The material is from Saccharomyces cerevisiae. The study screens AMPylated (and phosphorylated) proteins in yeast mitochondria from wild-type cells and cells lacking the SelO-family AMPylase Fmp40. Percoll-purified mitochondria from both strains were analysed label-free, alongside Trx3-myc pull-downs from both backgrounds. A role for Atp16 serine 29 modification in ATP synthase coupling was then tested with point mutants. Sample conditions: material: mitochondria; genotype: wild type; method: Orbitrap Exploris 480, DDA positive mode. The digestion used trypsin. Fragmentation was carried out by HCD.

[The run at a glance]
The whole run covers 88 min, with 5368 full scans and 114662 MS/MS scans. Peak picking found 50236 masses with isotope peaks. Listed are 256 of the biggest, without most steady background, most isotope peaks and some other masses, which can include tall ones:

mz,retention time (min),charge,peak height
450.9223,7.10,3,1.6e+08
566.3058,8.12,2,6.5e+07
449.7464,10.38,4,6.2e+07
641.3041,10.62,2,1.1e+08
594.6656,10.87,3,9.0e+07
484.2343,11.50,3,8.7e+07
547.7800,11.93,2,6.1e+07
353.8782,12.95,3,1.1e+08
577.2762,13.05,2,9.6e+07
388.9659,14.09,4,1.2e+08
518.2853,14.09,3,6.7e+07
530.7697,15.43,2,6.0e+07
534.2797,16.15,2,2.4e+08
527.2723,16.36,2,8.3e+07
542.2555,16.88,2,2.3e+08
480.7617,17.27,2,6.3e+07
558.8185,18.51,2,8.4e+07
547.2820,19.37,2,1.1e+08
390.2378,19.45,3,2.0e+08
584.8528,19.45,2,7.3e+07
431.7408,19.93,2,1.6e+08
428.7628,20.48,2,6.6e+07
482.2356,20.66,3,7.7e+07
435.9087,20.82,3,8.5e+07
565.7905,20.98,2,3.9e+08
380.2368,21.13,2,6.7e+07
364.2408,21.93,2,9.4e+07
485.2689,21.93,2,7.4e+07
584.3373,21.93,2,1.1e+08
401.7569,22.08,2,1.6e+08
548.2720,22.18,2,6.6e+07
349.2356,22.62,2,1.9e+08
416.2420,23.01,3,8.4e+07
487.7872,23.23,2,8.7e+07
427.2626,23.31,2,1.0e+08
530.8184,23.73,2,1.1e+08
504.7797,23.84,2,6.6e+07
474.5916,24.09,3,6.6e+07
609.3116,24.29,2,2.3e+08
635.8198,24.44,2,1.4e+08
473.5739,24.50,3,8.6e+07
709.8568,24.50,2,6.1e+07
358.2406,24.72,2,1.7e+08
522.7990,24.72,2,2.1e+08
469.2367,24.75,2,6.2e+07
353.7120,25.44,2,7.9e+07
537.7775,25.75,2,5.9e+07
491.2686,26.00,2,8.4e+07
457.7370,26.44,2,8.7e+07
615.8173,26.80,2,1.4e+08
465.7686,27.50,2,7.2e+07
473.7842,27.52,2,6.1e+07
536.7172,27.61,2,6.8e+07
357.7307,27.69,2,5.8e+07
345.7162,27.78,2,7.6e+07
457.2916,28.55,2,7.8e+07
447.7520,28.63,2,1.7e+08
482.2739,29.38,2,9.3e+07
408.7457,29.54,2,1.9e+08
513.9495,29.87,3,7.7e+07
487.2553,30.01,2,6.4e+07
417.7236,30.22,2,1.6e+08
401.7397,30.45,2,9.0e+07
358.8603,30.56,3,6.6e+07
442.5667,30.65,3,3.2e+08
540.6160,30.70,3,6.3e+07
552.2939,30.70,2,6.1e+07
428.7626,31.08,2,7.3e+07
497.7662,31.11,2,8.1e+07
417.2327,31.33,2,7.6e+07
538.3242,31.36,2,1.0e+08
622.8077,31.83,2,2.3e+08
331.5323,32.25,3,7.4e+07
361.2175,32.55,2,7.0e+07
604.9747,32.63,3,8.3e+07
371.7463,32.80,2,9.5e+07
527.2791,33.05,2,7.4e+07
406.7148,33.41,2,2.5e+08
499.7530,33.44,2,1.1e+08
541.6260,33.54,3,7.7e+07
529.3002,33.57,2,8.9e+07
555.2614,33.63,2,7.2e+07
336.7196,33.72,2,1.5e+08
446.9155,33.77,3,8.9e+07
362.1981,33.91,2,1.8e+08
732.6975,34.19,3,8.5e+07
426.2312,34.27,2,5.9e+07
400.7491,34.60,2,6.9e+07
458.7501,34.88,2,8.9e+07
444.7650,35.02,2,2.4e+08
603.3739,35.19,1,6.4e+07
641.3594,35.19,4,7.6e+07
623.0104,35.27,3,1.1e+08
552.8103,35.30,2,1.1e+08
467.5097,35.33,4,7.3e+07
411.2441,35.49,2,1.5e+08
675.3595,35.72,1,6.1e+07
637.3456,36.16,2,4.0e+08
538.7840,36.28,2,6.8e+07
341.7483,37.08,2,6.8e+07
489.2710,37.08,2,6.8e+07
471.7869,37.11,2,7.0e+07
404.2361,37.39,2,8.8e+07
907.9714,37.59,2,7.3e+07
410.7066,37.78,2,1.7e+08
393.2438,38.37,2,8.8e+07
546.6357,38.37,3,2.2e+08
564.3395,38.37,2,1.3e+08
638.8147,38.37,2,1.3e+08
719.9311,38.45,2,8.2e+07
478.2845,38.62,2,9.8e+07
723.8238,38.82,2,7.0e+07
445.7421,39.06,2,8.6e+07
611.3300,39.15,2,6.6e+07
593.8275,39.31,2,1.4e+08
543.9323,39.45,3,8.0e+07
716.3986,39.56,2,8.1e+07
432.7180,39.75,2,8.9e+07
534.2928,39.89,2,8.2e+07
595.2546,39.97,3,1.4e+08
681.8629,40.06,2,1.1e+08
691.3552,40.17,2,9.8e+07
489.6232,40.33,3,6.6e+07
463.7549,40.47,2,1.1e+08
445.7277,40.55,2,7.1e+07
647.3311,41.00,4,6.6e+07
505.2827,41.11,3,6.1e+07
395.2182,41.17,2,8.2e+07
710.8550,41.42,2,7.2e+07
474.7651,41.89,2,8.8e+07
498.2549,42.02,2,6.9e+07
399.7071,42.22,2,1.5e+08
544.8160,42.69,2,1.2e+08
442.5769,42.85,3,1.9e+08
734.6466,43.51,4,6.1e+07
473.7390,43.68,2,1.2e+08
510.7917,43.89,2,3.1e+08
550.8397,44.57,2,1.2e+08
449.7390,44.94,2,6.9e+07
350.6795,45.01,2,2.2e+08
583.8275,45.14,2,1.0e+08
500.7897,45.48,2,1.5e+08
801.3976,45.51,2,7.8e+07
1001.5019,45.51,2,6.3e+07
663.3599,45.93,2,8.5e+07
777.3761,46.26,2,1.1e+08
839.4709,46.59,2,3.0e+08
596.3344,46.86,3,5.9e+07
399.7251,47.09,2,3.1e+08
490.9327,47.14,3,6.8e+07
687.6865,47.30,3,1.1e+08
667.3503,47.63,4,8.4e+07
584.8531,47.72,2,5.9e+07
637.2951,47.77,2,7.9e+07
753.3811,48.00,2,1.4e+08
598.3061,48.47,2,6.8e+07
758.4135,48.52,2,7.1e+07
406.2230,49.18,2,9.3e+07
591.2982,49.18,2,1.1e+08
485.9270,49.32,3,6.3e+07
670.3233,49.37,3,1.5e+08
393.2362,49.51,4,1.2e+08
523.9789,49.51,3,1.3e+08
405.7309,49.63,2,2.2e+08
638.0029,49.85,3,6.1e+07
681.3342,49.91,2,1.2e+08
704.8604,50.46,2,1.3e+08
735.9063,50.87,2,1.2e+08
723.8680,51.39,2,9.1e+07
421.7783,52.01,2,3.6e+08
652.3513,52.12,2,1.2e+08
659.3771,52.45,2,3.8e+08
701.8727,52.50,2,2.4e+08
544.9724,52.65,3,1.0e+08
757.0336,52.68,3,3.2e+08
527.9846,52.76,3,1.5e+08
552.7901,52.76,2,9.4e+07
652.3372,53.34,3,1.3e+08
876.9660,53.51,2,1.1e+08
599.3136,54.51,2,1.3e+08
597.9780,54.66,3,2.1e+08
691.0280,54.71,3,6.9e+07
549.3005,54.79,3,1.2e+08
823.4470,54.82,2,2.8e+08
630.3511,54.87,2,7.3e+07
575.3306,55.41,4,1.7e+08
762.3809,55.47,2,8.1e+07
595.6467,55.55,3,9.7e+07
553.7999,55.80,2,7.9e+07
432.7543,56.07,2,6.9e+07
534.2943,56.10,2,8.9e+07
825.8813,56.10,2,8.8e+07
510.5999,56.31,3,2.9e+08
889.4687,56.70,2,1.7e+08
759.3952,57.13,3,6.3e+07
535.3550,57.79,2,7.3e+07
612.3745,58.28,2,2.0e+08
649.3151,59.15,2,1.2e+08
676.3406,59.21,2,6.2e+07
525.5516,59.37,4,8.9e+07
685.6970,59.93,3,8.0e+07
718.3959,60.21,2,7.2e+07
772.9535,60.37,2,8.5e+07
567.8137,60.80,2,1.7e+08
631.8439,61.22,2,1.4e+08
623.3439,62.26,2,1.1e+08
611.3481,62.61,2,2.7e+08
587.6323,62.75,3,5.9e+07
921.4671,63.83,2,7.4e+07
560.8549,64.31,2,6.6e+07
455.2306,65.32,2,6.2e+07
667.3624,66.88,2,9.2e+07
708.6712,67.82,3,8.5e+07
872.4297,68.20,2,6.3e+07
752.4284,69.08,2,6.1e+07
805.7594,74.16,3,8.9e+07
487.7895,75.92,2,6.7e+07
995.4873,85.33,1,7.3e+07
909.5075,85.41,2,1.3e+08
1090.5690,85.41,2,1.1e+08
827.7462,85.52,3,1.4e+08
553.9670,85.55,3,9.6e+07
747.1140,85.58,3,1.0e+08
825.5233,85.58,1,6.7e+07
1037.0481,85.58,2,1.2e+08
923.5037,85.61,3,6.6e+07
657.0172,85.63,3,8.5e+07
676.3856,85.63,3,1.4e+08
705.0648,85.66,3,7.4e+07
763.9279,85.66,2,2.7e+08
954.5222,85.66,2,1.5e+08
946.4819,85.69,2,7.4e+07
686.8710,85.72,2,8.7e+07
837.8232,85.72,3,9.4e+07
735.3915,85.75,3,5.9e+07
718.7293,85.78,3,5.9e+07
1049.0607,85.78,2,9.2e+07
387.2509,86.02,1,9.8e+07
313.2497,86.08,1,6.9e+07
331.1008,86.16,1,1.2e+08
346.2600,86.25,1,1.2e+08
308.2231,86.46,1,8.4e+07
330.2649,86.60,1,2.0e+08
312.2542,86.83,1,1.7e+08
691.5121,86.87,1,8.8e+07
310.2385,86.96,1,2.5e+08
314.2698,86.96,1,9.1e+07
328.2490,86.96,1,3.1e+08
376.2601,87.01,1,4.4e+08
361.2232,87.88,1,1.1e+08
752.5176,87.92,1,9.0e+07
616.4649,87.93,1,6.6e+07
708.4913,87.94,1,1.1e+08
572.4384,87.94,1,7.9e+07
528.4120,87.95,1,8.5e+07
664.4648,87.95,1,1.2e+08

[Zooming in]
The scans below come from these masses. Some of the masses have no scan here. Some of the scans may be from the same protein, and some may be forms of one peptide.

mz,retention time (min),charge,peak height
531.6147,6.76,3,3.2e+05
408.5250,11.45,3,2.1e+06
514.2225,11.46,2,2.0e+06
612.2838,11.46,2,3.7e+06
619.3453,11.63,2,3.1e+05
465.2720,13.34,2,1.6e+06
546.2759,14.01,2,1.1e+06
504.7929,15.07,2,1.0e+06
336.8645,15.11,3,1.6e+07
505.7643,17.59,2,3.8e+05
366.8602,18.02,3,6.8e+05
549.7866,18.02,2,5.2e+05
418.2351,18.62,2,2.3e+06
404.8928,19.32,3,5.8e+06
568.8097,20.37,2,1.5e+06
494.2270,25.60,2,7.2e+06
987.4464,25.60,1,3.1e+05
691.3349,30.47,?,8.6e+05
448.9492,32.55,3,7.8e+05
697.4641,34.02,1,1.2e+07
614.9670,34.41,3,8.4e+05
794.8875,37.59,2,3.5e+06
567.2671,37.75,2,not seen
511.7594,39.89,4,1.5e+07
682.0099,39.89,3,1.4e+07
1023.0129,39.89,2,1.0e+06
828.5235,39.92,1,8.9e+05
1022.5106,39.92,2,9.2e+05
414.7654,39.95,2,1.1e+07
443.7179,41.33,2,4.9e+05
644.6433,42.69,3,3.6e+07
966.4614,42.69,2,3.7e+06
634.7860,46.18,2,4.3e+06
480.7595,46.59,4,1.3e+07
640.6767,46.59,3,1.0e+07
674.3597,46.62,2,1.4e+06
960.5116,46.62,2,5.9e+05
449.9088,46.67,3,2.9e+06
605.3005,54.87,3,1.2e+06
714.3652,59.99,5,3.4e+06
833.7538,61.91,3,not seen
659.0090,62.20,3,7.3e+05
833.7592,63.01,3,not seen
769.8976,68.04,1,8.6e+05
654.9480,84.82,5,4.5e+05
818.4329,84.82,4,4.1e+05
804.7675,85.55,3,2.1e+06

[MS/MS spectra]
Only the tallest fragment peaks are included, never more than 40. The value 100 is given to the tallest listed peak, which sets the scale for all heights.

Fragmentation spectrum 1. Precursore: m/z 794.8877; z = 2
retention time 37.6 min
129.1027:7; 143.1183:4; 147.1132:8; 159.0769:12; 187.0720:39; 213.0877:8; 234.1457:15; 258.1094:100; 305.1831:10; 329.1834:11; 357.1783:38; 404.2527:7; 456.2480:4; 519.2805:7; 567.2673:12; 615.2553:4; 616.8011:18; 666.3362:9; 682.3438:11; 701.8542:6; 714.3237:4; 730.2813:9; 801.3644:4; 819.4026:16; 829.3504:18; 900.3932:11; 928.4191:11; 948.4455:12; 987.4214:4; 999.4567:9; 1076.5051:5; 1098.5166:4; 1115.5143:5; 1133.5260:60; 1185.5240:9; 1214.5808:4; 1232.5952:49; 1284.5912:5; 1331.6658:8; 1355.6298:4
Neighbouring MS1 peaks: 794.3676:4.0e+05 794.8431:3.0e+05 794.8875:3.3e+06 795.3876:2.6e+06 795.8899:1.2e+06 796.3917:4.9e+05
Assignments:
258.1094 → b3
1133.5260 → y10
1232.5952 → y11
187.0720 → b2
357.1783 → b4
616.8011 → y11 2+
819.4026 → y7
234.1457 → y2
159.0769 → a2
567.2673 → y10 2+
948.4455 → y8
682.3438 → y6
329.1834 → a4
305.1831 → y3
1185.5240 → b11
666.3362 → y12 2+
147.1132 → y1
1331.6658 → y12
404.2527 → y4
129.1027 → y1-H2O
519.2805 → y5
701.8542 → y13 2+
1115.5143 → y10-H2O
1076.5051 → y9
1284.5912 → b12
456.2480 → b5
1214.5808 → y11-H2O
1355.6298 → b13
Match: DAAVVGQEHYDVASK, 99%
Source protein: ATP synthase subunit beta, mitochondrial (ATP2, P00830)

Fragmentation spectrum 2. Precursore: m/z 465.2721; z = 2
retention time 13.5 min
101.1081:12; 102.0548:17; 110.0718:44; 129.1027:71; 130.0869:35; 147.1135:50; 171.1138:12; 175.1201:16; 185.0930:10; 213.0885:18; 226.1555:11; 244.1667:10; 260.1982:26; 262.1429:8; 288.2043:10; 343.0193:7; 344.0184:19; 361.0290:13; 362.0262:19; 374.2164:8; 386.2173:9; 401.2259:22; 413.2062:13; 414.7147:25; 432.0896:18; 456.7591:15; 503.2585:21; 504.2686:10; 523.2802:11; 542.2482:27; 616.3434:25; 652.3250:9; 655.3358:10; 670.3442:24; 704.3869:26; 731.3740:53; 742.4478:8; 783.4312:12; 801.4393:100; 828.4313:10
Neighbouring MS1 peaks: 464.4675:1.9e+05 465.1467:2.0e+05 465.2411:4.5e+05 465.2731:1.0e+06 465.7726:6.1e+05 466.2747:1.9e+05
Assignments:
801.4393 → y7
129.1027 → y1-H2O
147.1135 → y1
130.0869 → y1-NH3
542.2482 → internal-PSLDE
260.1982 → y2
704.3869 → y6
670.3442 → b6
401.2259 → y7 2+
102.0548 → imm E
456.7591 → precursor-NH3 2+
413.2062 → internal-PSLD
101.1081 → a1
783.4312 → b7
226.1555 → b2
655.3358 → internal-PSLDEI
185.0930 → internal-PS
504.2686 → y4
Match: KPSLDEIK, 99%
Source protein: Cytochrome B pre-mRNA-processing protein 6 (CBP6, P07253)
Probable second peptide in the scan: TPDLEQAR/2 at m/z 465.24, with y1 175.1201, y3 374.2164, y4 503.2585, y5 616.3434, y6 731.3740, y7 828.4313

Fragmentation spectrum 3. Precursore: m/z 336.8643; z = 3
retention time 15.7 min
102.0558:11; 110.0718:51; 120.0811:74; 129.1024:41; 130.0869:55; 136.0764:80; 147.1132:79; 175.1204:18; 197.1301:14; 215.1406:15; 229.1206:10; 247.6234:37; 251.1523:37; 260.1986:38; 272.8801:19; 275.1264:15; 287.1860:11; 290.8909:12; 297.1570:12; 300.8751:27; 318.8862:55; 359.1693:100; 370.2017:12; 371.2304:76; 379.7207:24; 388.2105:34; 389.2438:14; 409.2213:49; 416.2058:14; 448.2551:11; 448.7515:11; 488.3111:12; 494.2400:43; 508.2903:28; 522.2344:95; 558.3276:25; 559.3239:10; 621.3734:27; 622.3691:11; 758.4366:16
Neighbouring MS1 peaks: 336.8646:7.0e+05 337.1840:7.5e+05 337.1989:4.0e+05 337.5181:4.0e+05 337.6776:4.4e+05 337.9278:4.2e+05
Assignments:
120.0811 → imm F
110.0718 → imm H
409.2213 → y3
251.1523 → b2
388.2105 → b3
508.2903 → y4
621.3734 → y5
379.7207 → y6 2+
175.1204 → y1
758.4366 → y6
370.2017 → b3-H2O
448.2551 → y7 2+
Match: IHHLVSFR, 99%
Source protein: Cytochrome B pre-mRNA-processing protein 6 (CBP6, P07253)

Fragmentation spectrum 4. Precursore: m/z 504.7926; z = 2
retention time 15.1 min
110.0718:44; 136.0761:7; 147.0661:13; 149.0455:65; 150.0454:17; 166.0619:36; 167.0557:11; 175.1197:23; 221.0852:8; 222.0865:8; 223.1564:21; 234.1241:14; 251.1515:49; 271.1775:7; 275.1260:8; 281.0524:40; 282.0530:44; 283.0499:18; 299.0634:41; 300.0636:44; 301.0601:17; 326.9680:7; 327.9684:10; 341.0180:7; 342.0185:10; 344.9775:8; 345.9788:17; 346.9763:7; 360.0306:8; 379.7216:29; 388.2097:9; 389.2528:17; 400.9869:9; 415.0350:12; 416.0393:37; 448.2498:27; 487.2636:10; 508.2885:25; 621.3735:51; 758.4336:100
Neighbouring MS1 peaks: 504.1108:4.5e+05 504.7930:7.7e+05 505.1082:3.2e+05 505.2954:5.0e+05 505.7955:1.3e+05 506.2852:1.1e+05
Same neutral mass as scan 3, in a different charge state. Recurring here: scan 3's b2, b3, y1, y4, y5, y6, y6 2+ and y7 2+.
Assignments:
758.4336 → y6
621.3735 → y5
251.1515 → b2
110.0718 → imm H
379.7216 → y6 2+
448.2498 → y7 2+
508.2885 → y4
175.1197 → y1
223.1564 → a2
388.2097 → b3
275.1260 → internal-HH
Match: IHHLVSFR, 99%
Source protein: Cytochrome B pre-mRNA-processing protein 6 (CBP6, P07253)

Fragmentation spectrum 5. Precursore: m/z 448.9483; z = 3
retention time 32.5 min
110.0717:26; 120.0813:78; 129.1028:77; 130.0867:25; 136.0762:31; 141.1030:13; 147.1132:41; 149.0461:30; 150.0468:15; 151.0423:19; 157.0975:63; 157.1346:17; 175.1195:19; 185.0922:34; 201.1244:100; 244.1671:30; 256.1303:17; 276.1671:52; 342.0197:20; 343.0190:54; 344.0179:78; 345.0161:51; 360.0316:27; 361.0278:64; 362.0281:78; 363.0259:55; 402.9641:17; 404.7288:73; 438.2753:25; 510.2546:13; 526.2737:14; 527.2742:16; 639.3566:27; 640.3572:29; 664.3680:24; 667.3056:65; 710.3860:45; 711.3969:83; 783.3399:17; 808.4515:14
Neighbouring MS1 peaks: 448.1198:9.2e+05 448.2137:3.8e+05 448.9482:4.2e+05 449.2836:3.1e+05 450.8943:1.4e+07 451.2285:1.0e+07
Assignments:
129.1028 → y1-H2O
147.1132 → y1
136.0762 → imm Y
244.1671 → y2
130.0867 → y1-NH3
438.2753 → b4-NH3
664.3680 → y5
Match: KLVNLLEKYPK, 90%
Source protein: Cytochrome B pre-mRNA-processing protein 6 (CBP6, P07253)

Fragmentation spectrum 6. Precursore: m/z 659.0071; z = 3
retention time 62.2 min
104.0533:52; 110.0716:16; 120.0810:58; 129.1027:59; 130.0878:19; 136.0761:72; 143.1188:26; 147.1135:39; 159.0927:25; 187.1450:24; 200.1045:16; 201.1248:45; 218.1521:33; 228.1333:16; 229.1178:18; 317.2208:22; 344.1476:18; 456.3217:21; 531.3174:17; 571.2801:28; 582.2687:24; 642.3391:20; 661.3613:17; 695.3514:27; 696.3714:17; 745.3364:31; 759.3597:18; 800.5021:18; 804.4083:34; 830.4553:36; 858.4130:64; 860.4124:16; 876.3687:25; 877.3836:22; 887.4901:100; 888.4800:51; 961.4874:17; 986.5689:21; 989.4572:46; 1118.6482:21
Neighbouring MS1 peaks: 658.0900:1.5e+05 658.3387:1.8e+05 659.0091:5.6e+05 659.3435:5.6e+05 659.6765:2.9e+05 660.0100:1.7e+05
Assignments:
887.4901 → y9
136.0761 → imm Y
858.4130 → b7
129.1027 → y1-H2O
120.0810 → imm F
104.0533 → imm M
989.4572 → b8
201.1248 → y2-NH3
147.1135 → y1
830.4553 → y8
218.1521 → y2
745.3364 → internal-PEHAFY
695.3514 → b6
582.2687 → internal-PEHAF
317.2208 → y3
986.5689 → y10
642.3391 → y6-H2O
130.0878 → y1-NH3
344.1476 → internal-EDV
531.3174 → y5
228.1333 → internal-GGI
110.0716 → imm H
Match: IPEHAFYMVGGIEDVVAK, 99%
Source protein: ATP synthase subunit beta, mitochondrial (ATP2, P00830)

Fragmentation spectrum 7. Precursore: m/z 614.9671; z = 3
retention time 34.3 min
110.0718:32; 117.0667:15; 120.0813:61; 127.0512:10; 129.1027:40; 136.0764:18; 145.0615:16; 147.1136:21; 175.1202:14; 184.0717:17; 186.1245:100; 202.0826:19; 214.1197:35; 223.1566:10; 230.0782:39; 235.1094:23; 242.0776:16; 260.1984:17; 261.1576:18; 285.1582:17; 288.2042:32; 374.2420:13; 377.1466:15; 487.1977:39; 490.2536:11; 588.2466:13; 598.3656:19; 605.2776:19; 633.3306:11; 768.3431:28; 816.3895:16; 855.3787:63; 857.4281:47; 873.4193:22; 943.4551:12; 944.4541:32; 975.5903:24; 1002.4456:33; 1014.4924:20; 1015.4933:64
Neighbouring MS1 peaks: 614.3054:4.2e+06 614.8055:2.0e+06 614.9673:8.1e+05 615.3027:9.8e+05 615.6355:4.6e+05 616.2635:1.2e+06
Assignments:
855.3787 → b8-H2O
120.0813 → imm F
857.4281 → y7
129.1027 → y1-H2O
110.0718 → imm H
147.1136 → y1
145.0615 → b2
242.0776 → b3-H2O
117.0667 → a2
127.0512 → b2-H2O
Match: GSDFETVHIPNTNHFK, 60%
Source protein: Protein FMP32, mitochondrial (FMP32, P43557), if the peptide is right

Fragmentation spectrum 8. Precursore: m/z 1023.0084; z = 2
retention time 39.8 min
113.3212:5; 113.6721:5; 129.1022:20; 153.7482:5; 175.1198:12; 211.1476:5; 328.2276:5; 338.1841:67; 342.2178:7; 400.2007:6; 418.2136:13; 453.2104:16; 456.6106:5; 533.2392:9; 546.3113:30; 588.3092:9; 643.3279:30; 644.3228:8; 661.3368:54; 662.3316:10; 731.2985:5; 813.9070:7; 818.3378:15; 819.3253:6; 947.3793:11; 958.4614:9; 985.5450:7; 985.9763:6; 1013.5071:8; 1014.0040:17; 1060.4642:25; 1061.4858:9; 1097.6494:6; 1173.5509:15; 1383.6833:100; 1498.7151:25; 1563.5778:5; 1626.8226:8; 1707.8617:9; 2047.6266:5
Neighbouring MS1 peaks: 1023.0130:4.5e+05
Assignments:
1383.6833 → y11
338.1841 → y2
661.3368 → b6
546.3113 → b5
643.3279 → b6-H2O
1498.7151 → y12
1060.4642 → y8
1014.0040 → precursor-NH3 2+
453.2104 → y3
1173.5509 → y9
818.3378 → y6
418.2136 → b4
175.1198 → y1
947.3793 → y7
958.4614 → y16 2+
1626.8226 → y13
1013.5071 → precursor-H2O 2+
813.9070 → y13 2+
400.2007 → b4-H2O
1097.6494 → b10
731.2985 → y5
Match: KGTMKDPIIIESYDDYR selected as M+1, 99%
Source protein: Cytochrome c oxidase subunit 4, mitochondrial (COX4, P04037)

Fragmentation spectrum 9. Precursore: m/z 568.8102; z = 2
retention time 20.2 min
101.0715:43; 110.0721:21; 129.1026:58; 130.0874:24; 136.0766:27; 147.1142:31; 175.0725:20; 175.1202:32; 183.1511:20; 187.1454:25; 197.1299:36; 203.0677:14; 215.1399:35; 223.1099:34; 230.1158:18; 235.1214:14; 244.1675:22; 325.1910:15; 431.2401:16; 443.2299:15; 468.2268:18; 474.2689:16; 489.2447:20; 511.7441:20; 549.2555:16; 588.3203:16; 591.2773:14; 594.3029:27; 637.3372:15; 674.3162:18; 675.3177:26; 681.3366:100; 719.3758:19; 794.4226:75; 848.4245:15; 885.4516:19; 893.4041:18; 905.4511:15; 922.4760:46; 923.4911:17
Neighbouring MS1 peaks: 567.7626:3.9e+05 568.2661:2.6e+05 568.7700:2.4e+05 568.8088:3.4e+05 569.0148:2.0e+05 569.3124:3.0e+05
Assignments:
681.3366 → y5
794.4226 → y6
922.4760 → y7
101.0715 → imm Q
197.1299 → b2-H2O
215.1399 → b2
175.1202 → y1
594.3029 → y4
136.0766 → imm Y
187.1454 → a2
230.1158 → internal-TQ
431.2401 → y3
905.4511 → y7-NH3
325.1910 → b3-H2O
Match: LTQLSYQQR, 99%
Source protein: Protein FMP32, mitochondrial (FMP32, P43557)

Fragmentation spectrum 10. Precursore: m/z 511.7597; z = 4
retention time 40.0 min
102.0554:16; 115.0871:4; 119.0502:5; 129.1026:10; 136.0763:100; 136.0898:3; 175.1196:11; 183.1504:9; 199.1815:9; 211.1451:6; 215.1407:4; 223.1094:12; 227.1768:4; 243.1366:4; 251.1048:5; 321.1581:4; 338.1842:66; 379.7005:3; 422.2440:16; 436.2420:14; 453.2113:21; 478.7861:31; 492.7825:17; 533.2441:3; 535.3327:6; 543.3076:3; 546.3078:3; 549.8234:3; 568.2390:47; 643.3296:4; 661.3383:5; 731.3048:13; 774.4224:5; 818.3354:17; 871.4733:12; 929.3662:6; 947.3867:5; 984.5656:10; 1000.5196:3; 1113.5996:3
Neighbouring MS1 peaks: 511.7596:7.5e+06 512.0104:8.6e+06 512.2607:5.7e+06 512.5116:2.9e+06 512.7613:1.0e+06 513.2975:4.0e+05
Assignments:
136.0763 → imm Y
338.1842 → y2
568.2390 → y4
453.2113 → y3
818.3354 → y6
492.7825 → b9 2+
102.0554 → imm E
436.2420 → b8 2+
731.3048 → y5
871.4733 → b8
223.1094 → internal-SY-CO
175.1196 → y1
984.5656 → b9
183.1504 → internal-PI-CO
199.1815 → internal-II-CO
211.1451 → internal-PI
929.3662 → y7-H2O
661.3383 → b6
251.1048 → internal-SY
947.3867 → y7
321.1581 → y2-NH3
227.1768 → internal-II
215.1407 → internal-IE-CO
243.1366 → internal-IE
643.3296 → b6-H2O
379.7005 → b7 2+
546.3078 → b5
Match: KGTMKDPIIIESYDDYR, 99%
Source protein: Cytochrome c oxidase subunit 4, mitochondrial (COX4, P04037)

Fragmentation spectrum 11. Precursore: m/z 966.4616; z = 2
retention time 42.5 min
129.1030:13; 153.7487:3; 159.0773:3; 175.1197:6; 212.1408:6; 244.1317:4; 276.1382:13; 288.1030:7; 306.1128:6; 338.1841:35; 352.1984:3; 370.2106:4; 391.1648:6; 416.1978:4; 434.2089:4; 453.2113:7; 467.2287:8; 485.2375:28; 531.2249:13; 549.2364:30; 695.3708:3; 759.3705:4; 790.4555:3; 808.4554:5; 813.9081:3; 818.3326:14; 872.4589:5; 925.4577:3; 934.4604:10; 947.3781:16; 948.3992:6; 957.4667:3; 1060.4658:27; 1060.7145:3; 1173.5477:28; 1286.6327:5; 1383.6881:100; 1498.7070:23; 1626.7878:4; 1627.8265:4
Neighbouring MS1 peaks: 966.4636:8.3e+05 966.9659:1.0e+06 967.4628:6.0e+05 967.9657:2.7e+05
Relative to scan 10, this peptide measures about 112.10 Da lighter. Recurring here: that scan's y1, y2, y3, y6 and y7. Moved by the same mass: scan 10's b5 to 434.2089 (b4 here), b6 to 549.2364 (b5 here), b8 to 759.3705 (b7 here), b9 to 872.4589 (b8 here).
Assignments:
1383.6881 → y11
338.1841 → y2
549.2364 → b5
1173.5477 → y9
485.2375 → b5-CH4SO
1060.4658 → y8
1498.7070 → y12
947.3781 → y7
818.3326 → y6
531.2249 → b5-H2O
276.1382 → internal-M(+15.99)K
934.4604 → precursor-CH4SO 2+
288.1030 → b3-H2O
453.2113 → y3
306.1128 → b3
391.1648 → internal-M(+15.99)KD
175.1197 → y1
808.4554 → b8-CH4SO
1286.6327 → y10
872.4589 → b8
416.1978 → b4-H2O
434.2089 → b4
244.1317 → internal-KD
370.2106 → b4-CH4SO
759.3705 → b7
813.9081 → y13 2+
695.3708 → b7-CH4SO
159.0773 → b2
Match: GTM(+15.99)KDPIIIESYDDYR, 99%
Source protein: Cytochrome c oxidase subunit 4, mitochondrial (COX4, P04037)

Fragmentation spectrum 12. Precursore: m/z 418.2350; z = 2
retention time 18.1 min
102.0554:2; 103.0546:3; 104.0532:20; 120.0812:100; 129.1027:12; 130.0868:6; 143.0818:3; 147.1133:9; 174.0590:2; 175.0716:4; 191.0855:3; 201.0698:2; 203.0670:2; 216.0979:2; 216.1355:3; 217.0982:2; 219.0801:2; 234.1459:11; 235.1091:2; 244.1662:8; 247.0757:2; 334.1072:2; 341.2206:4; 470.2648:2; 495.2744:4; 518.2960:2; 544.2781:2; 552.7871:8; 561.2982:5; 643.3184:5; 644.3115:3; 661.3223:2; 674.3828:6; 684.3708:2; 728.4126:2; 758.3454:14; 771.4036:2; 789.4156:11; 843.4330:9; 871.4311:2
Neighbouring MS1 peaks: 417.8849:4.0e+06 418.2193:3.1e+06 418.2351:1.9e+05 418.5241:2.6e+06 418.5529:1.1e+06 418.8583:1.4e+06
Assignments: nothing assigned
Match: no peptide assigned

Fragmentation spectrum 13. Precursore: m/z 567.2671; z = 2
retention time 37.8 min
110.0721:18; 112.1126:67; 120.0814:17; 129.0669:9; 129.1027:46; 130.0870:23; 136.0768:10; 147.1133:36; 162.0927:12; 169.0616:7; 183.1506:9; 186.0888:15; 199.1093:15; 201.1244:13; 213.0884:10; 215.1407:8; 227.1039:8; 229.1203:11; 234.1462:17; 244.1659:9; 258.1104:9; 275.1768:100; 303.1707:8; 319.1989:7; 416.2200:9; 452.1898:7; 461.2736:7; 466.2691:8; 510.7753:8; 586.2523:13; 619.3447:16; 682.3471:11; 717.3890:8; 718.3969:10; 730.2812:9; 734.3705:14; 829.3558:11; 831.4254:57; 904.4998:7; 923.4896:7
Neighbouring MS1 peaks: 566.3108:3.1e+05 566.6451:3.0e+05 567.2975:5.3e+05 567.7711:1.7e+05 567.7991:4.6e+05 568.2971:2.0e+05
Against scan 1, this peptide measures about 455.24 Da lighter. Shared peaks include scan 1's y1, y2 and y6. Moved by the same mass: scan 1's b11 to 730.2812 (b6 here), b12 to 829.3558 (b7 here).
Assignments:
129.1027 → y1-H2O
147.1133 → y1
130.0870 → y1-NH3
110.0721 → imm H
234.1462 → y2
186.0888 → b2
682.3471 → y6
829.3558 → b7
136.0768 → imm Y
730.2812 → b6
169.0616 → b2-NH3
452.1898 → b4
Match: GQEHYDVASK, 99%
Source protein: ATP synthase subunit beta, mitochondrial (ATP2, P00830)

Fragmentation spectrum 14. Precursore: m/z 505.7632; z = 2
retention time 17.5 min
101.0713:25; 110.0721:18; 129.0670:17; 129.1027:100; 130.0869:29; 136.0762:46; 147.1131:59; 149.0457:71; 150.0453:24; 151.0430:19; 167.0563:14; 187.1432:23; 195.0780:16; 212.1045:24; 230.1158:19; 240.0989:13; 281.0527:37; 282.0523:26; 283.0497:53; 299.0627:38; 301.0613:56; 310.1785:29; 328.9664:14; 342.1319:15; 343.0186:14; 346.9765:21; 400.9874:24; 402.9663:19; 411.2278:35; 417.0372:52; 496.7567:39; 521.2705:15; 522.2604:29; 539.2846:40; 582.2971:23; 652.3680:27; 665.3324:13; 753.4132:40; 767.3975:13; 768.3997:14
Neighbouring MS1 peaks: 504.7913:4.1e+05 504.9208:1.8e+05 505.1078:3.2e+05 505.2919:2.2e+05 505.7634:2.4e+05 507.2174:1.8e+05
Assignments:
129.1027 → y1-H2O
147.1131 → y1
136.0762 → imm Y
539.2846 → y4
753.4132 → y6
496.7567 → precursor-H2O 2+
411.2278 → y3
130.0869 → y1-NH3
310.1785 → y2
522.2604 → y4-NH3
652.3680 → y5
101.0713 → a1
582.2971 → b5-H2O
230.1158 → a2
342.1319 → b3-NH3
521.2705 → y4-H2O
240.0989 → b2-H2O
Match: QETLQTYK, 99%
Source protein: ATP synthase subunit beta, mitochondrial (ATP2, P00830)

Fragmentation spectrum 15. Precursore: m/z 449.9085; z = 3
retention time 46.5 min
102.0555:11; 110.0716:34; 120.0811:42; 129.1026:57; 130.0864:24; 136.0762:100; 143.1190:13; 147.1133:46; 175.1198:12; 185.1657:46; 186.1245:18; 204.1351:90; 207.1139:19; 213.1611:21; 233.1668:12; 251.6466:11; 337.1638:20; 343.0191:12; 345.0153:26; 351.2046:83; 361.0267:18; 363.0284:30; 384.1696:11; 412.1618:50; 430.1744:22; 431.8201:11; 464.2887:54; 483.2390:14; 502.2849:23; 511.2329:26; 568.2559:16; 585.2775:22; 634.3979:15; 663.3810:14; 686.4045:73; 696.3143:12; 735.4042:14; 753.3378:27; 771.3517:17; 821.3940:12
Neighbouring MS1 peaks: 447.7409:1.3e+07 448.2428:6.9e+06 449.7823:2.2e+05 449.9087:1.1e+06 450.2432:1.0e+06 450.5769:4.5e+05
Assignments:
136.0762 → imm Y
204.1351 → y2
351.2046 → y3
129.1026 → y1-H2O
464.2887 → y4
412.1618 → b3-H2O
147.1133 → y1
120.0811 → imm F
110.0716 → imm H
753.3378 → b7-H2O
511.2329 → b4-H2O
130.0864 → y1-NH3
430.1744 → b3
186.1245 → y2-H2O
771.3517 → b7
568.2559 → b5-H2O
634.3979 → y6
696.3143 → b6-H2O
102.0555 → a1
Match: EYHVGQGLLFGK, 99%
Source protein: MIOREX complex component 3 (MRX3, P38172)

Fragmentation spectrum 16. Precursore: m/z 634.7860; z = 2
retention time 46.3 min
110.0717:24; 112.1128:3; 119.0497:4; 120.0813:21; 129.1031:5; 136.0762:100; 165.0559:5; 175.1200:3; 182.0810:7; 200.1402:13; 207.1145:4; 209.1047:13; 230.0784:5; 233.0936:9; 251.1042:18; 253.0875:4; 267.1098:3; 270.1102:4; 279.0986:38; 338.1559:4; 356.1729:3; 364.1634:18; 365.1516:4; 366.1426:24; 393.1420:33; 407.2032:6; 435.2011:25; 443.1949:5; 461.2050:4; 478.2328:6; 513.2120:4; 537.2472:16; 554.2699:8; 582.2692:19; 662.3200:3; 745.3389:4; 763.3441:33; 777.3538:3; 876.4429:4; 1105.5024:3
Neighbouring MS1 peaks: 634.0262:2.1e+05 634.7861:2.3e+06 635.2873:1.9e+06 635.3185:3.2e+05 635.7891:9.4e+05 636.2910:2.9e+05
Assignments:
136.0762 → imm Y
279.0986 → b2
763.3441 → y6
393.1420 → b3
435.2011 → internal-PEHA
110.0717 → imm H
120.0813 → imm F
582.2692 → internal-PEHAF
251.1042 → a2
364.1634 → internal-PEH
537.2472 → y4
209.1047 → internal-HA
182.0810 → y1
230.0784 → internal-DN
745.3389 → y6-H2O
267.1098 → internal-EH
1105.5024 → y9
356.1729 → internal-HAF
Match: YDNIPEHAFY, 99%
Source protein: ATP synthase subunit beta, mitochondrial (ATP2, P00830)

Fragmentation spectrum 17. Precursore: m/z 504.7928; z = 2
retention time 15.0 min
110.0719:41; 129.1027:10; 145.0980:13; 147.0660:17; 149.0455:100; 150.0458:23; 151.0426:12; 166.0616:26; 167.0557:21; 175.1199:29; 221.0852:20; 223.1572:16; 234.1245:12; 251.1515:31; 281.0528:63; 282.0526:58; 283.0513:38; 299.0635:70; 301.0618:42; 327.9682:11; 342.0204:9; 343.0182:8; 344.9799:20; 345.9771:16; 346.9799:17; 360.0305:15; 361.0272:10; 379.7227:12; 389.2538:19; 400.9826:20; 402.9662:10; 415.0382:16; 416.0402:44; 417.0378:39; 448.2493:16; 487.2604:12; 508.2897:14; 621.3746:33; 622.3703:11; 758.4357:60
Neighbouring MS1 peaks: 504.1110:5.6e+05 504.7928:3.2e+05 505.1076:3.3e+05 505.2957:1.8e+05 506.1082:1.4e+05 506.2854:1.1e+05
Same neutral mass as scan 3, in a different charge state. Recurring here: that scan's b2, y1, y4, y5, y6, y6 2+ and y7 2+.
Assignments:
758.4357 → y6
110.0719 → imm H
621.3746 → y5
251.1515 → b2
175.1199 → y1
448.2493 → y7 2+
223.1572 → a2
508.2897 → y4
379.7227 → y6 2+
Match: IHHLVSFR, 99%
Source protein: Cytochrome B pre-mRNA-processing protein 6 (CBP6, P07253)

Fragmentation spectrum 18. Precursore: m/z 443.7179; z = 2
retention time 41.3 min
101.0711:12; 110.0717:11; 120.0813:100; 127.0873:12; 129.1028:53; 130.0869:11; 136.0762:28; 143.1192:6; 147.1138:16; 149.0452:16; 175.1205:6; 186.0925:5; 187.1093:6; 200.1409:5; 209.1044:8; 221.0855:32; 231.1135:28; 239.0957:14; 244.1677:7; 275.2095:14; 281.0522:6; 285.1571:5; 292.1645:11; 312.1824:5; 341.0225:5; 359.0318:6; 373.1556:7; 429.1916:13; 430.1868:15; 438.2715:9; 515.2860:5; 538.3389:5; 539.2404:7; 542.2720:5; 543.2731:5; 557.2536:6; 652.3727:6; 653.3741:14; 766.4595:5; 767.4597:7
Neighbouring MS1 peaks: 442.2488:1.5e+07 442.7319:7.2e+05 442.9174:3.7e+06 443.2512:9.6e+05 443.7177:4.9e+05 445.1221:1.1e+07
Assignments: nothing assigned
Match: no reliable match

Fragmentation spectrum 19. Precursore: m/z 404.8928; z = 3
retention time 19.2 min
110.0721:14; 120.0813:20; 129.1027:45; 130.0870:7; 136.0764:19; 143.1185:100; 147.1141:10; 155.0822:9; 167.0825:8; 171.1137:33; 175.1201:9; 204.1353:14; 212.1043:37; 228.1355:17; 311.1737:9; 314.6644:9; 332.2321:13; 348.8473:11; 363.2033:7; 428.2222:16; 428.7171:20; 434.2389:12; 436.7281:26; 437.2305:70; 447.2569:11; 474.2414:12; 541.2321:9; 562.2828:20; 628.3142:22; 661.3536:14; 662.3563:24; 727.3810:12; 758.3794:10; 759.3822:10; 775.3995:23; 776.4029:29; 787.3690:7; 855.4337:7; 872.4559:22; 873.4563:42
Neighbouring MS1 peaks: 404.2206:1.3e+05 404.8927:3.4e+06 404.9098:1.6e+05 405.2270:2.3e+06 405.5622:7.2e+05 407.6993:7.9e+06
Assignments:
143.1185 → a2
129.1027 → y1-H2O
212.1043 → internal-PN
171.1137 → b2
436.7281 → y8 2+
775.3995 → y7
872.4559 → y8
562.2828 → y5
228.1355 → b3
428.2222 → y8-NH3 2+
204.1353 → y2
661.3536 → y6
332.2321 → y3
447.2569 → y4
147.1141 → y1
758.3794 → y7-NH3
311.1737 → internal-PNV
541.2321 → internal-PNVDD
130.0870 → y1-NH3
855.4337 → y8-NH3
Match: VAGLPNVDDKGK, 99%
Source protein: Cytochrome B pre-mRNA-processing protein 6 (CBP6, P07253)

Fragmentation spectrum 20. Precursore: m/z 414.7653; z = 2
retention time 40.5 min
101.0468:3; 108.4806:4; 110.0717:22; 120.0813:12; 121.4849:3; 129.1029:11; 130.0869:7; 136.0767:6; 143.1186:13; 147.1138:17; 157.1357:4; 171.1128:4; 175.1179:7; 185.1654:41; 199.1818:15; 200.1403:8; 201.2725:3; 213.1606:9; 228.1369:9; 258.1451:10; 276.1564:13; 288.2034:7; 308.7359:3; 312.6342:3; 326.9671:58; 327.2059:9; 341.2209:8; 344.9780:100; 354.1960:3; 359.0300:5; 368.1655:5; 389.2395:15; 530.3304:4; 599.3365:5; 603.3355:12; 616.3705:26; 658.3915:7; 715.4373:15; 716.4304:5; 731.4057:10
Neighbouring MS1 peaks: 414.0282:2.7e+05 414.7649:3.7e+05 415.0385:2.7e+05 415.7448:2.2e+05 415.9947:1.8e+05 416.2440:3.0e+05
Assignments:
185.1654 → a2
616.3705 → y5
147.1138 → y1
389.2395 → y3
715.4373 → y6
276.1564 → y2
129.1029 → y1-H2O
258.1451 → y2-H2O
213.1606 → b2
327.2059 → b3
341.2209 → internal-NLL
130.0869 → y1-NH3
599.3365 → y5-NH3
Match: LVNLLEK, 99%
Source protein: Cytochrome B pre-mRNA-processing protein 6 (CBP6, P07253)

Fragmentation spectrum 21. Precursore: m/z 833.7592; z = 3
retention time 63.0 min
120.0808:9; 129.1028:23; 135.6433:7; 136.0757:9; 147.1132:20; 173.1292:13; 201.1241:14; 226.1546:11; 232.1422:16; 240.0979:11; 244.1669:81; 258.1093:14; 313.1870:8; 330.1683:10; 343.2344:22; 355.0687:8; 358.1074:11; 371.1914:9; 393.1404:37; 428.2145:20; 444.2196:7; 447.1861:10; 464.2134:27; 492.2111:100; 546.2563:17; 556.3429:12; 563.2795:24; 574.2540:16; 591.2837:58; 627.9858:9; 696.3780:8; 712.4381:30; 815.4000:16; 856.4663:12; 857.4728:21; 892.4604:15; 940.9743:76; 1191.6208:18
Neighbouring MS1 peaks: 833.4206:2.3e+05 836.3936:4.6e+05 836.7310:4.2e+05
Assignments: nothing assigned
Match: unidentified

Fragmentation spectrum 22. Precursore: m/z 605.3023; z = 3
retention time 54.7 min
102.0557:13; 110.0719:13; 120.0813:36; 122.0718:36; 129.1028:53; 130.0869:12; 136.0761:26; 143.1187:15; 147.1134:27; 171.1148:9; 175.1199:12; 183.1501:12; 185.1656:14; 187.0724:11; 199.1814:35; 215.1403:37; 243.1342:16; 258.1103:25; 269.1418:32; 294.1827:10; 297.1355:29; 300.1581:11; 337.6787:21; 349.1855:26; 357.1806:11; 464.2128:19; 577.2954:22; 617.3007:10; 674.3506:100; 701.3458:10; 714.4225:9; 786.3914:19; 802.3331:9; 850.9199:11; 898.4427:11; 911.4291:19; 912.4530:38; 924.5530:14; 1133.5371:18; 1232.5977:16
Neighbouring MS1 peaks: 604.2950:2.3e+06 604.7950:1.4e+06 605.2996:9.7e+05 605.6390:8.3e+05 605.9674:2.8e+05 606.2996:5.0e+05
Assignments:
674.3506 → y6
215.1403 → a2
120.0813 → imm F
349.1855 → y3
577.2954 → y5
337.6787 → y6 2+
464.2128 → y4
911.4291 → b8
786.3914 → y14 2+
243.1342 → b2
143.1187 → internal-GI-CO
102.0557 → imm E
175.1199 → y1
850.9199 → y15 2+
300.1581 → b3
187.0724 → internal-EG
701.3458 → y12 2+
171.1148 → internal-GI
Match: LEGIDVFDTKPLDSSR with a sodium ion in place of a proton (+21.982 Da) (unlocalised), 90%
Source protein: Cytochrome c oxidase subunit 4, mitochondrial (COX4, P04037)

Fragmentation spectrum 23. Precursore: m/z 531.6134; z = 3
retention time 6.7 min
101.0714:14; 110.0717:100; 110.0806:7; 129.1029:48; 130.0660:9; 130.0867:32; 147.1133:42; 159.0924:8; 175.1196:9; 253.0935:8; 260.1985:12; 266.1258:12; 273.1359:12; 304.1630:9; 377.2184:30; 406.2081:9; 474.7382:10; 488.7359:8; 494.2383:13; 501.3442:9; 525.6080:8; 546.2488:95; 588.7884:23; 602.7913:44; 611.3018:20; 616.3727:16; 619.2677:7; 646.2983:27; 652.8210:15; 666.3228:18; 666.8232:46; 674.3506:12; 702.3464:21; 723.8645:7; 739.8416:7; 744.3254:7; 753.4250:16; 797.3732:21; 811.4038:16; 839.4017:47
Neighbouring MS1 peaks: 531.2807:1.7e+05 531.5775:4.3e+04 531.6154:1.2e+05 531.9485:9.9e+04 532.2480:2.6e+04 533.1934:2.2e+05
Assignments:
110.0717 → imm H
546.2488 → b9 2+
129.1029 → y1-H2O
839.4017 → b7
666.8232 → b11 2+
602.7913 → b10 2+
147.1133 → y1
130.0867 → y1-NH3
377.2184 → y6 2+
588.7884 → y10-NH3 2+
702.3464 → b6
616.3727 → y5
753.4250 → y6
652.8210 → y11-H2O 2+
101.0714 → imm Q
494.2383 → internal-HDLQ
260.1985 → y2
674.3506 → a6
501.3442 → y4
488.7359 → b8 2+
253.0935 → internal-HD
525.6080 → precursor-NH3 3+
Match: IREESSHHDLQIK selected as M+1, 99%
Source protein: Protein FMP32, mitochondrial (FMP32, P43557)

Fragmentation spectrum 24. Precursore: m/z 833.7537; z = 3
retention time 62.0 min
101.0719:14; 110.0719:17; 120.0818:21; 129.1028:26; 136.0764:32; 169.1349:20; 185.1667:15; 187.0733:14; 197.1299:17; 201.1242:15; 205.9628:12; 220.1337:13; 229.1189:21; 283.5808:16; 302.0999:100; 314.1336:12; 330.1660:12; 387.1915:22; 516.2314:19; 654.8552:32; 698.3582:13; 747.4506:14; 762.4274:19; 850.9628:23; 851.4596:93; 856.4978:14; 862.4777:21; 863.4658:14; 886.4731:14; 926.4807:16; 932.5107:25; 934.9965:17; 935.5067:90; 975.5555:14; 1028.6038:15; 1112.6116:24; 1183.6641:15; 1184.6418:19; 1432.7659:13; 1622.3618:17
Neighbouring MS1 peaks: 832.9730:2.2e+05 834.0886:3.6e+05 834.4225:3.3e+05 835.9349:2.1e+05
Assignments:
302.0999 → b3
1112.6116 → y10
850.9628 → y16 2+
120.0818 → imm F
862.4777 → y8
516.2314 → b5
110.0719 → imm H
934.9965 → y18 2+
926.4807 → y18-NH3 2+
1183.6641 → y11
187.0733 → b2
886.4731 → y17 2+
975.5555 → y9
747.4506 → y7
330.1660 → internal-DLT
Match: ADDLTDPAPATTFAHLDATTVLSR, 90%
Source protein: ATP synthase subunit beta, mitochondrial (ATP2, P00830)

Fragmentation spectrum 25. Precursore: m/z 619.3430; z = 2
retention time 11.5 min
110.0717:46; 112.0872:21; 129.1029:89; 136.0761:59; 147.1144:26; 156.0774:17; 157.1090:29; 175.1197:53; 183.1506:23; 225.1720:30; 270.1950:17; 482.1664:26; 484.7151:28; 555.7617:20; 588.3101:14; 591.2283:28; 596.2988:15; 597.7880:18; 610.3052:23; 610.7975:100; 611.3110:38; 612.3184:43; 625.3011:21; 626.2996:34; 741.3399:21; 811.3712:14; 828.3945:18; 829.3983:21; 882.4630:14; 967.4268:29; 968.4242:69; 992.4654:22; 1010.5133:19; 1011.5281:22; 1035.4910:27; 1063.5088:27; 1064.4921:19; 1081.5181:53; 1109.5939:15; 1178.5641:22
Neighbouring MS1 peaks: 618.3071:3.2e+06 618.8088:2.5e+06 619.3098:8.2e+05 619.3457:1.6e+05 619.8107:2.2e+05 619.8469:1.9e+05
Assignments:
129.1029 → y1-H2O
136.0761 → imm Y
147.1144 → y1
1010.5133 → y8
1109.5939 → y9
882.4630 → y7
Match: KVQETLQTYK, 80%
Source protein: ATP synthase subunit beta, mitochondrial (ATP2, P00830), if the peptide is right

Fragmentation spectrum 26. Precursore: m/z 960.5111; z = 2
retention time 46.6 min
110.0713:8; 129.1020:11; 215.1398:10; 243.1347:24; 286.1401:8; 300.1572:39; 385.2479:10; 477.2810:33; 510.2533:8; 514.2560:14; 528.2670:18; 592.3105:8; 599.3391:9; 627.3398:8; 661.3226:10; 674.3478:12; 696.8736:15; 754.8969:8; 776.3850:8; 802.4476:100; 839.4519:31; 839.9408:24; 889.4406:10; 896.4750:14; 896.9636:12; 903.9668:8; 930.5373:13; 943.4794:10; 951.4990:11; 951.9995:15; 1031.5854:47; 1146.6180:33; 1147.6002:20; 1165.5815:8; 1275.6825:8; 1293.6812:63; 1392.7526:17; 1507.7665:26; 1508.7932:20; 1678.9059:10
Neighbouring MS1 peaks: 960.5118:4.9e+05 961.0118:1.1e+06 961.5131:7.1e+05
Compared with scan 22, this peptide measures about 106.12 Da heavier. Shared peaks include scan 22's b2 and b3. Shifted by that mass, divided by the ion's charge: that scan's y14 2+ to 839.4519 (y15 2+ here), y15 2+ to 903.9668 (y16 2+ here).
Assignments:
802.4476 → y7
1293.6812 → y11
1031.5854 → y9
300.1572 → b3
1146.6180 → y10
477.2810 → y4
839.4519 → y15 2+
1507.7665 → y13
243.1347 → b2
528.2670 → b5
1392.7526 → y12
696.8736 → y12 2+
951.9995 → precursor-NH3 2+
930.5373 → y8
129.1020 → y1-H2O
951.4990 → precursor-H2O 2+
215.1398 → a2
889.4406 → b8
599.3391 → a6
627.3398 → b6
286.1401 → internal-GID
510.2533 → b5-H2O
592.3105 → y5
903.9668 → y16 2+
1275.6825 → y11-H2O
Match: LEGIDVFDTKPLDSSRK, 99%
Source protein: Cytochrome c oxidase subunit 4, mitochondrial (COX4, P04037)

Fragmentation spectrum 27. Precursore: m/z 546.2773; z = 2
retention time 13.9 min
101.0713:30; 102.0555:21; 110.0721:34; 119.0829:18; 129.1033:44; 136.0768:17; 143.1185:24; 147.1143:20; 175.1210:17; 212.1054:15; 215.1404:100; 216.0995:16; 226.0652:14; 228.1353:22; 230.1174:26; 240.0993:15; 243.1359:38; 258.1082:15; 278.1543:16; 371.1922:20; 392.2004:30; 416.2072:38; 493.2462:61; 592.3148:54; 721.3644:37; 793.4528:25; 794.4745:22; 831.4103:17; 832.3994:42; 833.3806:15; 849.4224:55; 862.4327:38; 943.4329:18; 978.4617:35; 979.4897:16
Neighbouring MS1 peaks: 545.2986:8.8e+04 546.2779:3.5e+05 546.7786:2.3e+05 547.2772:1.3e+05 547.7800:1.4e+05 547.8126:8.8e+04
Assignments:
215.1404 → a2
493.2462 → y4
849.4224 → y7
592.3148 → y5
129.1033 → y1-H2O
832.3994 → y7-NH3
243.1359 → b2
416.2072 → y7-H2O 2+
721.3644 → y6
978.4617 → y8
101.0713 → imm Q
392.2004 → y3
230.1174 → internal-EQ-CO
102.0555 → imm E
147.1143 → y1
371.1922 → b3
831.4103 → y7-H2O
216.0995 → internal-TN
278.1543 → y2
240.0993 → internal-EQ-H2O
258.1082 → internal-EQ
Match: IEQEVTNMK, 99%
Source protein: Protein FMP32, mitochondrial (FMP32, P43557)

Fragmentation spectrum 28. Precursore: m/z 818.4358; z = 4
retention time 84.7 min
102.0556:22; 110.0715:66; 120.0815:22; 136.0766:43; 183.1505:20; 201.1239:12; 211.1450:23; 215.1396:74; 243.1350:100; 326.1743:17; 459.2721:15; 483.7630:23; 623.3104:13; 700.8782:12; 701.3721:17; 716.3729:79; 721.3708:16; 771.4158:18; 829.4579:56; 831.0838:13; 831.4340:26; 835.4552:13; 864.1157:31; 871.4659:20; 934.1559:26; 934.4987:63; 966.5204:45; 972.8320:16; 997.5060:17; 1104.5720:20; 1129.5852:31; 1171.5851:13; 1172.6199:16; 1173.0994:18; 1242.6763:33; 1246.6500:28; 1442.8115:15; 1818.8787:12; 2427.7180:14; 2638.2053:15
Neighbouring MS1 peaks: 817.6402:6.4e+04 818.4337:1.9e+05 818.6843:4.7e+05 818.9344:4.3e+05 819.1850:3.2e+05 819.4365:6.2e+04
Assignments:
243.1350 → b2
716.3729 → y7
215.1396 → a2
110.0715 → imm H
934.4987 → y25 3+ 13C
829.4579 → y8
966.5204 → y9
136.0766 → imm Y
1242.6763 → y11
1129.5852 → y10
864.1157 → y23 3+
934.1559 → y25 3+
483.7630 → y9 2+
211.1450 → internal-PL
120.0815 → imm F
102.0556 → imm E
183.1505 → internal-PL-CO
871.4659 → y16 2+
326.1743 → internal-IDP
1172.6199 → y21 2+
459.2721 → y4
831.0838 → y22 3+
201.1239 → internal-TV
Match: LEIDPLVFHDVNHGELTVIYHLGAELGNR, 90%
Source protein: MIOREX complex component 3 (MRX3, P38172)

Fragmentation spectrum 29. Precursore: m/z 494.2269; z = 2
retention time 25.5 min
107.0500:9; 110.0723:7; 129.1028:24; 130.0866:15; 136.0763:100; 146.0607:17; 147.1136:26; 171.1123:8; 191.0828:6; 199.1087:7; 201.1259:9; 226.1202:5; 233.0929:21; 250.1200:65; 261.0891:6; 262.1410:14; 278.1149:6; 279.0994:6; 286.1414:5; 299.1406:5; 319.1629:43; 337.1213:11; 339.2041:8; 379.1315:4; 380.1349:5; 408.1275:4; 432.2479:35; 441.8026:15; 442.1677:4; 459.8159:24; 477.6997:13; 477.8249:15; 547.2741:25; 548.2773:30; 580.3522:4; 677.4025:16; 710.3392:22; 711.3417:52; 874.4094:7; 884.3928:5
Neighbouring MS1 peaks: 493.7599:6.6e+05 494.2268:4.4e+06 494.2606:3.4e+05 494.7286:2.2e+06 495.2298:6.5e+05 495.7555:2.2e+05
Assignments:
136.0763 → imm Y
250.1200 → a2
319.1629 → y3
432.2479 → y4
147.1136 → y1
547.2741 → y5
129.1028 → y1-H2O
710.3392 → y6
130.0866 → y1-NH3
262.1410 → y2
171.1123 → internal-IG
278.1149 → b2
279.0994 → internal-YD
261.0891 → b2-NH3
286.1414 → internal-DIG
Match: NYYDIGDK, 99%
Source protein: Cytochrome B pre-mRNA-processing protein 6 (CBP6, P07253)

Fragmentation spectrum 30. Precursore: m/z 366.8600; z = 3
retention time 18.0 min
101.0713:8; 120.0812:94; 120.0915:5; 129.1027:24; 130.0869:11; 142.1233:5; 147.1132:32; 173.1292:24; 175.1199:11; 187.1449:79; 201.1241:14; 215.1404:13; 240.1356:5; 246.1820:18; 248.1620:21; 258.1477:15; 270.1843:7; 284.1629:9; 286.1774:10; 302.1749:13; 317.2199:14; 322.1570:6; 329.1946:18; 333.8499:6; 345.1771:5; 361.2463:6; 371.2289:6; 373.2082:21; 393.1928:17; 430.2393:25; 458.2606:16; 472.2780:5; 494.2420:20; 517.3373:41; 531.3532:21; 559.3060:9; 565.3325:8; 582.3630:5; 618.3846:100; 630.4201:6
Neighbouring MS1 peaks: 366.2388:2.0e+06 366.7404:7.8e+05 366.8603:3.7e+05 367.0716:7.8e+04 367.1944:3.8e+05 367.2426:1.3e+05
Assignments:
120.0812 → imm F
494.2420 → y4
329.1946 → y3-CH4SO
393.1928 → y3
458.2606 → b4
258.1477 → b2
175.1199 → y1
322.1570 → y2
345.1771 → b3
240.1356 → b2-H2O
Match: KESLFTAM(+15.99)R, 99%
Source protein: Cytochrome B pre-mRNA-processing protein 6 (CBP6, P07253)

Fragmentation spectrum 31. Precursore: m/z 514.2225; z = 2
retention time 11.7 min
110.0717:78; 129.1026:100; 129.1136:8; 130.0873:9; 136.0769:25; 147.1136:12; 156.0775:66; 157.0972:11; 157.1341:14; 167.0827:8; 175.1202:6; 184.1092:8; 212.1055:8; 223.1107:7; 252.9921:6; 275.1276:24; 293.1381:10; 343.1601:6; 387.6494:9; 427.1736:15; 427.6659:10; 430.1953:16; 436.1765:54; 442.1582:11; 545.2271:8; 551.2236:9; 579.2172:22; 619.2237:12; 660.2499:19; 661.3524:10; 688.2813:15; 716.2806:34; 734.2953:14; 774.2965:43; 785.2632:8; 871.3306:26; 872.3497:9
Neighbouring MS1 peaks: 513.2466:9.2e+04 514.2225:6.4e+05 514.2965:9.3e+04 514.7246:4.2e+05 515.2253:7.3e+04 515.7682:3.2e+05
Assignments:
129.1026 → a2
110.0717 → imm H
156.0775 → y1
436.1765 → y7 2+
774.2965 → y6
716.2806 → internal-PNDDHH
871.3306 → y7
275.1276 → y2-H2O
579.2172 → internal-PNDDH
660.2499 → y5
430.1953 → y3
427.1736 → y7-H2O 2+
442.1582 → internal-PNDD
157.0972 → b2
427.6659 → y7-NH3 2+
293.1381 → y2
872.3497 → b8
387.6494 → y6 2+
212.1055 → internal-PN
545.2271 → y4
184.1092 → internal-PN-CO
Match: GVPNDDHHH, 99%
Source protein: Cytochrome c oxidase subunit 4, mitochondrial (COX4, P04037)

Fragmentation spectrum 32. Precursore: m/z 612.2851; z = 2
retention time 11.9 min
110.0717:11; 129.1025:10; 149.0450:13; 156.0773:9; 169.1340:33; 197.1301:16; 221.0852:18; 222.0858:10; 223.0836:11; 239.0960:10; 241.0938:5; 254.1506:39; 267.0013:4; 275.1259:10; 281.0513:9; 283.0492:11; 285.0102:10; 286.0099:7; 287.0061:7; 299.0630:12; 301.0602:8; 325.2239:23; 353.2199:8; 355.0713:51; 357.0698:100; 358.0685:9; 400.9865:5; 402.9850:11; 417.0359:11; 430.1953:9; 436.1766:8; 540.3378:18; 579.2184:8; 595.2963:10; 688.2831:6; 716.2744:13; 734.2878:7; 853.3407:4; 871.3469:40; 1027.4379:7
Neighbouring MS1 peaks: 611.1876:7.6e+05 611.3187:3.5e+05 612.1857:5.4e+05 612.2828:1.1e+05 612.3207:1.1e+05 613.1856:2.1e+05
Relative to scan 31, this peptide measures about 196.13 Da heavier. The two peak together, so the shorter may have broken off the longer in the ion source. Recurring here: that scan's y1, y3, y7 and y7 2+. Shifted by that mass: scan 31's b2 to 353.2199 (b4 here).
Assignments:
871.3469 → y7
254.1506 → b3
169.1340 → a2
325.2239 → a4
197.1301 → b2
716.2744 → internal-PNDDHH
110.0717 → imm H
275.1259 → y2-H2O
156.0773 → y1
430.1953 → y3
436.1766 → y7 2+
579.2184 → internal-PNDDH
353.2199 → b4
1027.4379 → y9
853.3407 → y7-H2O
Match: PVGVPNDDHHH, 99%
Source protein: Cytochrome c oxidase subunit 4, mitochondrial (COX4, P04037)

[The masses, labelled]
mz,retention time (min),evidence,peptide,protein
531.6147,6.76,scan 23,IREESSHHDLQIK selected as M+1,FMP32
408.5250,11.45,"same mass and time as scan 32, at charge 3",PVGVPNDDHHH,COX4
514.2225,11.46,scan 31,GVPNDDHHH,COX4
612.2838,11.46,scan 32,PVGVPNDDHHH,COX4
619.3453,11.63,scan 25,KVQETLQTYK (uncertain),"ATP2, if the peptide is right"
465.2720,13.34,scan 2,KPSLDEIK,CBP6
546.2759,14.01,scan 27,IEQEVTNMK,FMP32
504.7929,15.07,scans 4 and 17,IHHLVSFR,CBP6
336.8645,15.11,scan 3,IHHLVSFR,CBP6
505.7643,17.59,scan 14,QETLQTYK,ATP2
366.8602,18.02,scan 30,KESLFTAM(+15.99)R,CBP6
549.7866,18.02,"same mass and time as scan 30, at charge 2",KESLFTAM(+15.99)R,CBP6
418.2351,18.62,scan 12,unknown,-
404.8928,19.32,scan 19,VAGLPNVDDKGK,CBP6
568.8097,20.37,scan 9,LTQLSYQQR,FMP32
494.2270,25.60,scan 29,NYYDIGDK,CBP6
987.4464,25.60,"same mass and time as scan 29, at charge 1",NYYDIGDK,CBP6
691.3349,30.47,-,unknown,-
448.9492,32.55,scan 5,KLVNLLEKYPK,CBP6
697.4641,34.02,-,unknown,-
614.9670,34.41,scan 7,GSDFETVHIPNTNHFK (uncertain),"FMP32, if the peptide is right"
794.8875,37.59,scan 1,DAAVVGQEHYDVASK,ATP2
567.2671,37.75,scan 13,GQEHYDVASK,ATP2
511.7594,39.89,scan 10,KGTMKDPIIIESYDDYR,COX4
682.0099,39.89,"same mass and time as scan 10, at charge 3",KGTMKDPIIIESYDDYR,COX4
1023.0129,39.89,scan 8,KGTMKDPIIIESYDDYR selected as M+1,COX4
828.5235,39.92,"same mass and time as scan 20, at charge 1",LVNLLEK,CBP6
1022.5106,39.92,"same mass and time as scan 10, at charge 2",KGTMKDPIIIESYDDYR,COX4
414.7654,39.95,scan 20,LVNLLEK,CBP6
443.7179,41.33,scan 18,unknown,-
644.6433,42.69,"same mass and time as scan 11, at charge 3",GTM(+15.99)KDPIIIESYDDYR,COX4
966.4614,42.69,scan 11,GTM(+15.99)KDPIIIESYDDYR,COX4
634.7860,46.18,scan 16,YDNIPEHAFY,ATP2
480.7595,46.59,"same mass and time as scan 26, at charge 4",LEGIDVFDTKPLDSSRK,COX4
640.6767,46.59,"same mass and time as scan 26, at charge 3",LEGIDVFDTKPLDSSRK,COX4
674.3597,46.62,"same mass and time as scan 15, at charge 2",EYHVGQGLLFGK,MRX3
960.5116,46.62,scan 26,LEGIDVFDTKPLDSSRK,COX4
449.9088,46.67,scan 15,EYHVGQGLLFGK,MRX3
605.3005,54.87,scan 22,"LEGIDVFDTKPLDSSR and a sodium ion in place of a proton (+21.982 Da), position not fixed by the fragments",COX4
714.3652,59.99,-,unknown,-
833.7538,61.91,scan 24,ADDLTDPAPATTFAHLDATTVLSR,ATP2
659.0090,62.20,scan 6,IPEHAFYMVGGIEDVVAK,ATP2
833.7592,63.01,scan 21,unknown,-
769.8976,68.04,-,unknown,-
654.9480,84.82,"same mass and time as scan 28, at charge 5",LEIDPLVFHDVNHGELTVIYHLGAELGNR,MRX3
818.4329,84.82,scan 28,LEIDPLVFHDVNHGELTVIYHLGAELGNR,MRX3
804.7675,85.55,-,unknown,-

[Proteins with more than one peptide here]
- Scans 1, 6, 13, 14, 16 and 24: 6 peptides of ATP synthase subunit beta, mitochondrial (ATP2, P00830). These scans cover residues 347-370, 392-406, 408-415 and 482-502 of its 511 residues. Scan 25 may belong here too.
- Scans 2, 3, 4, 5, 17, 19, 20, 29 and 30: 7 peptides of Cytochrome B pre-mRNA-processing protein 6 (CBP6, P07253). These scans cover residues 13-23, 26-33, 43-54, 60-67, 118-125 and 148-156 of its 162 residues.
- Scans 8, 10, 11, 22, 26, 31 and 32: 6 peptides of Cytochrome c oxidase subunit 4, mitochondrial (COX4, P04037). These scans cover residues 75-107 and 145-155 of its 155 residues.
- Scans 9, 23 and 27: 3 peptides of Protein FMP32, mitochondrial (FMP32, P43557). These scans cover residues 79-87, 148-160 and 166-174 of its 207 residues. Scan 7 may belong here too.
- Scans 15 and 28: 2 peptides of MIOREX complex component 3 (MRX3, P38172). These scans cover residues 103-114 and 117-145 of its 270 residues.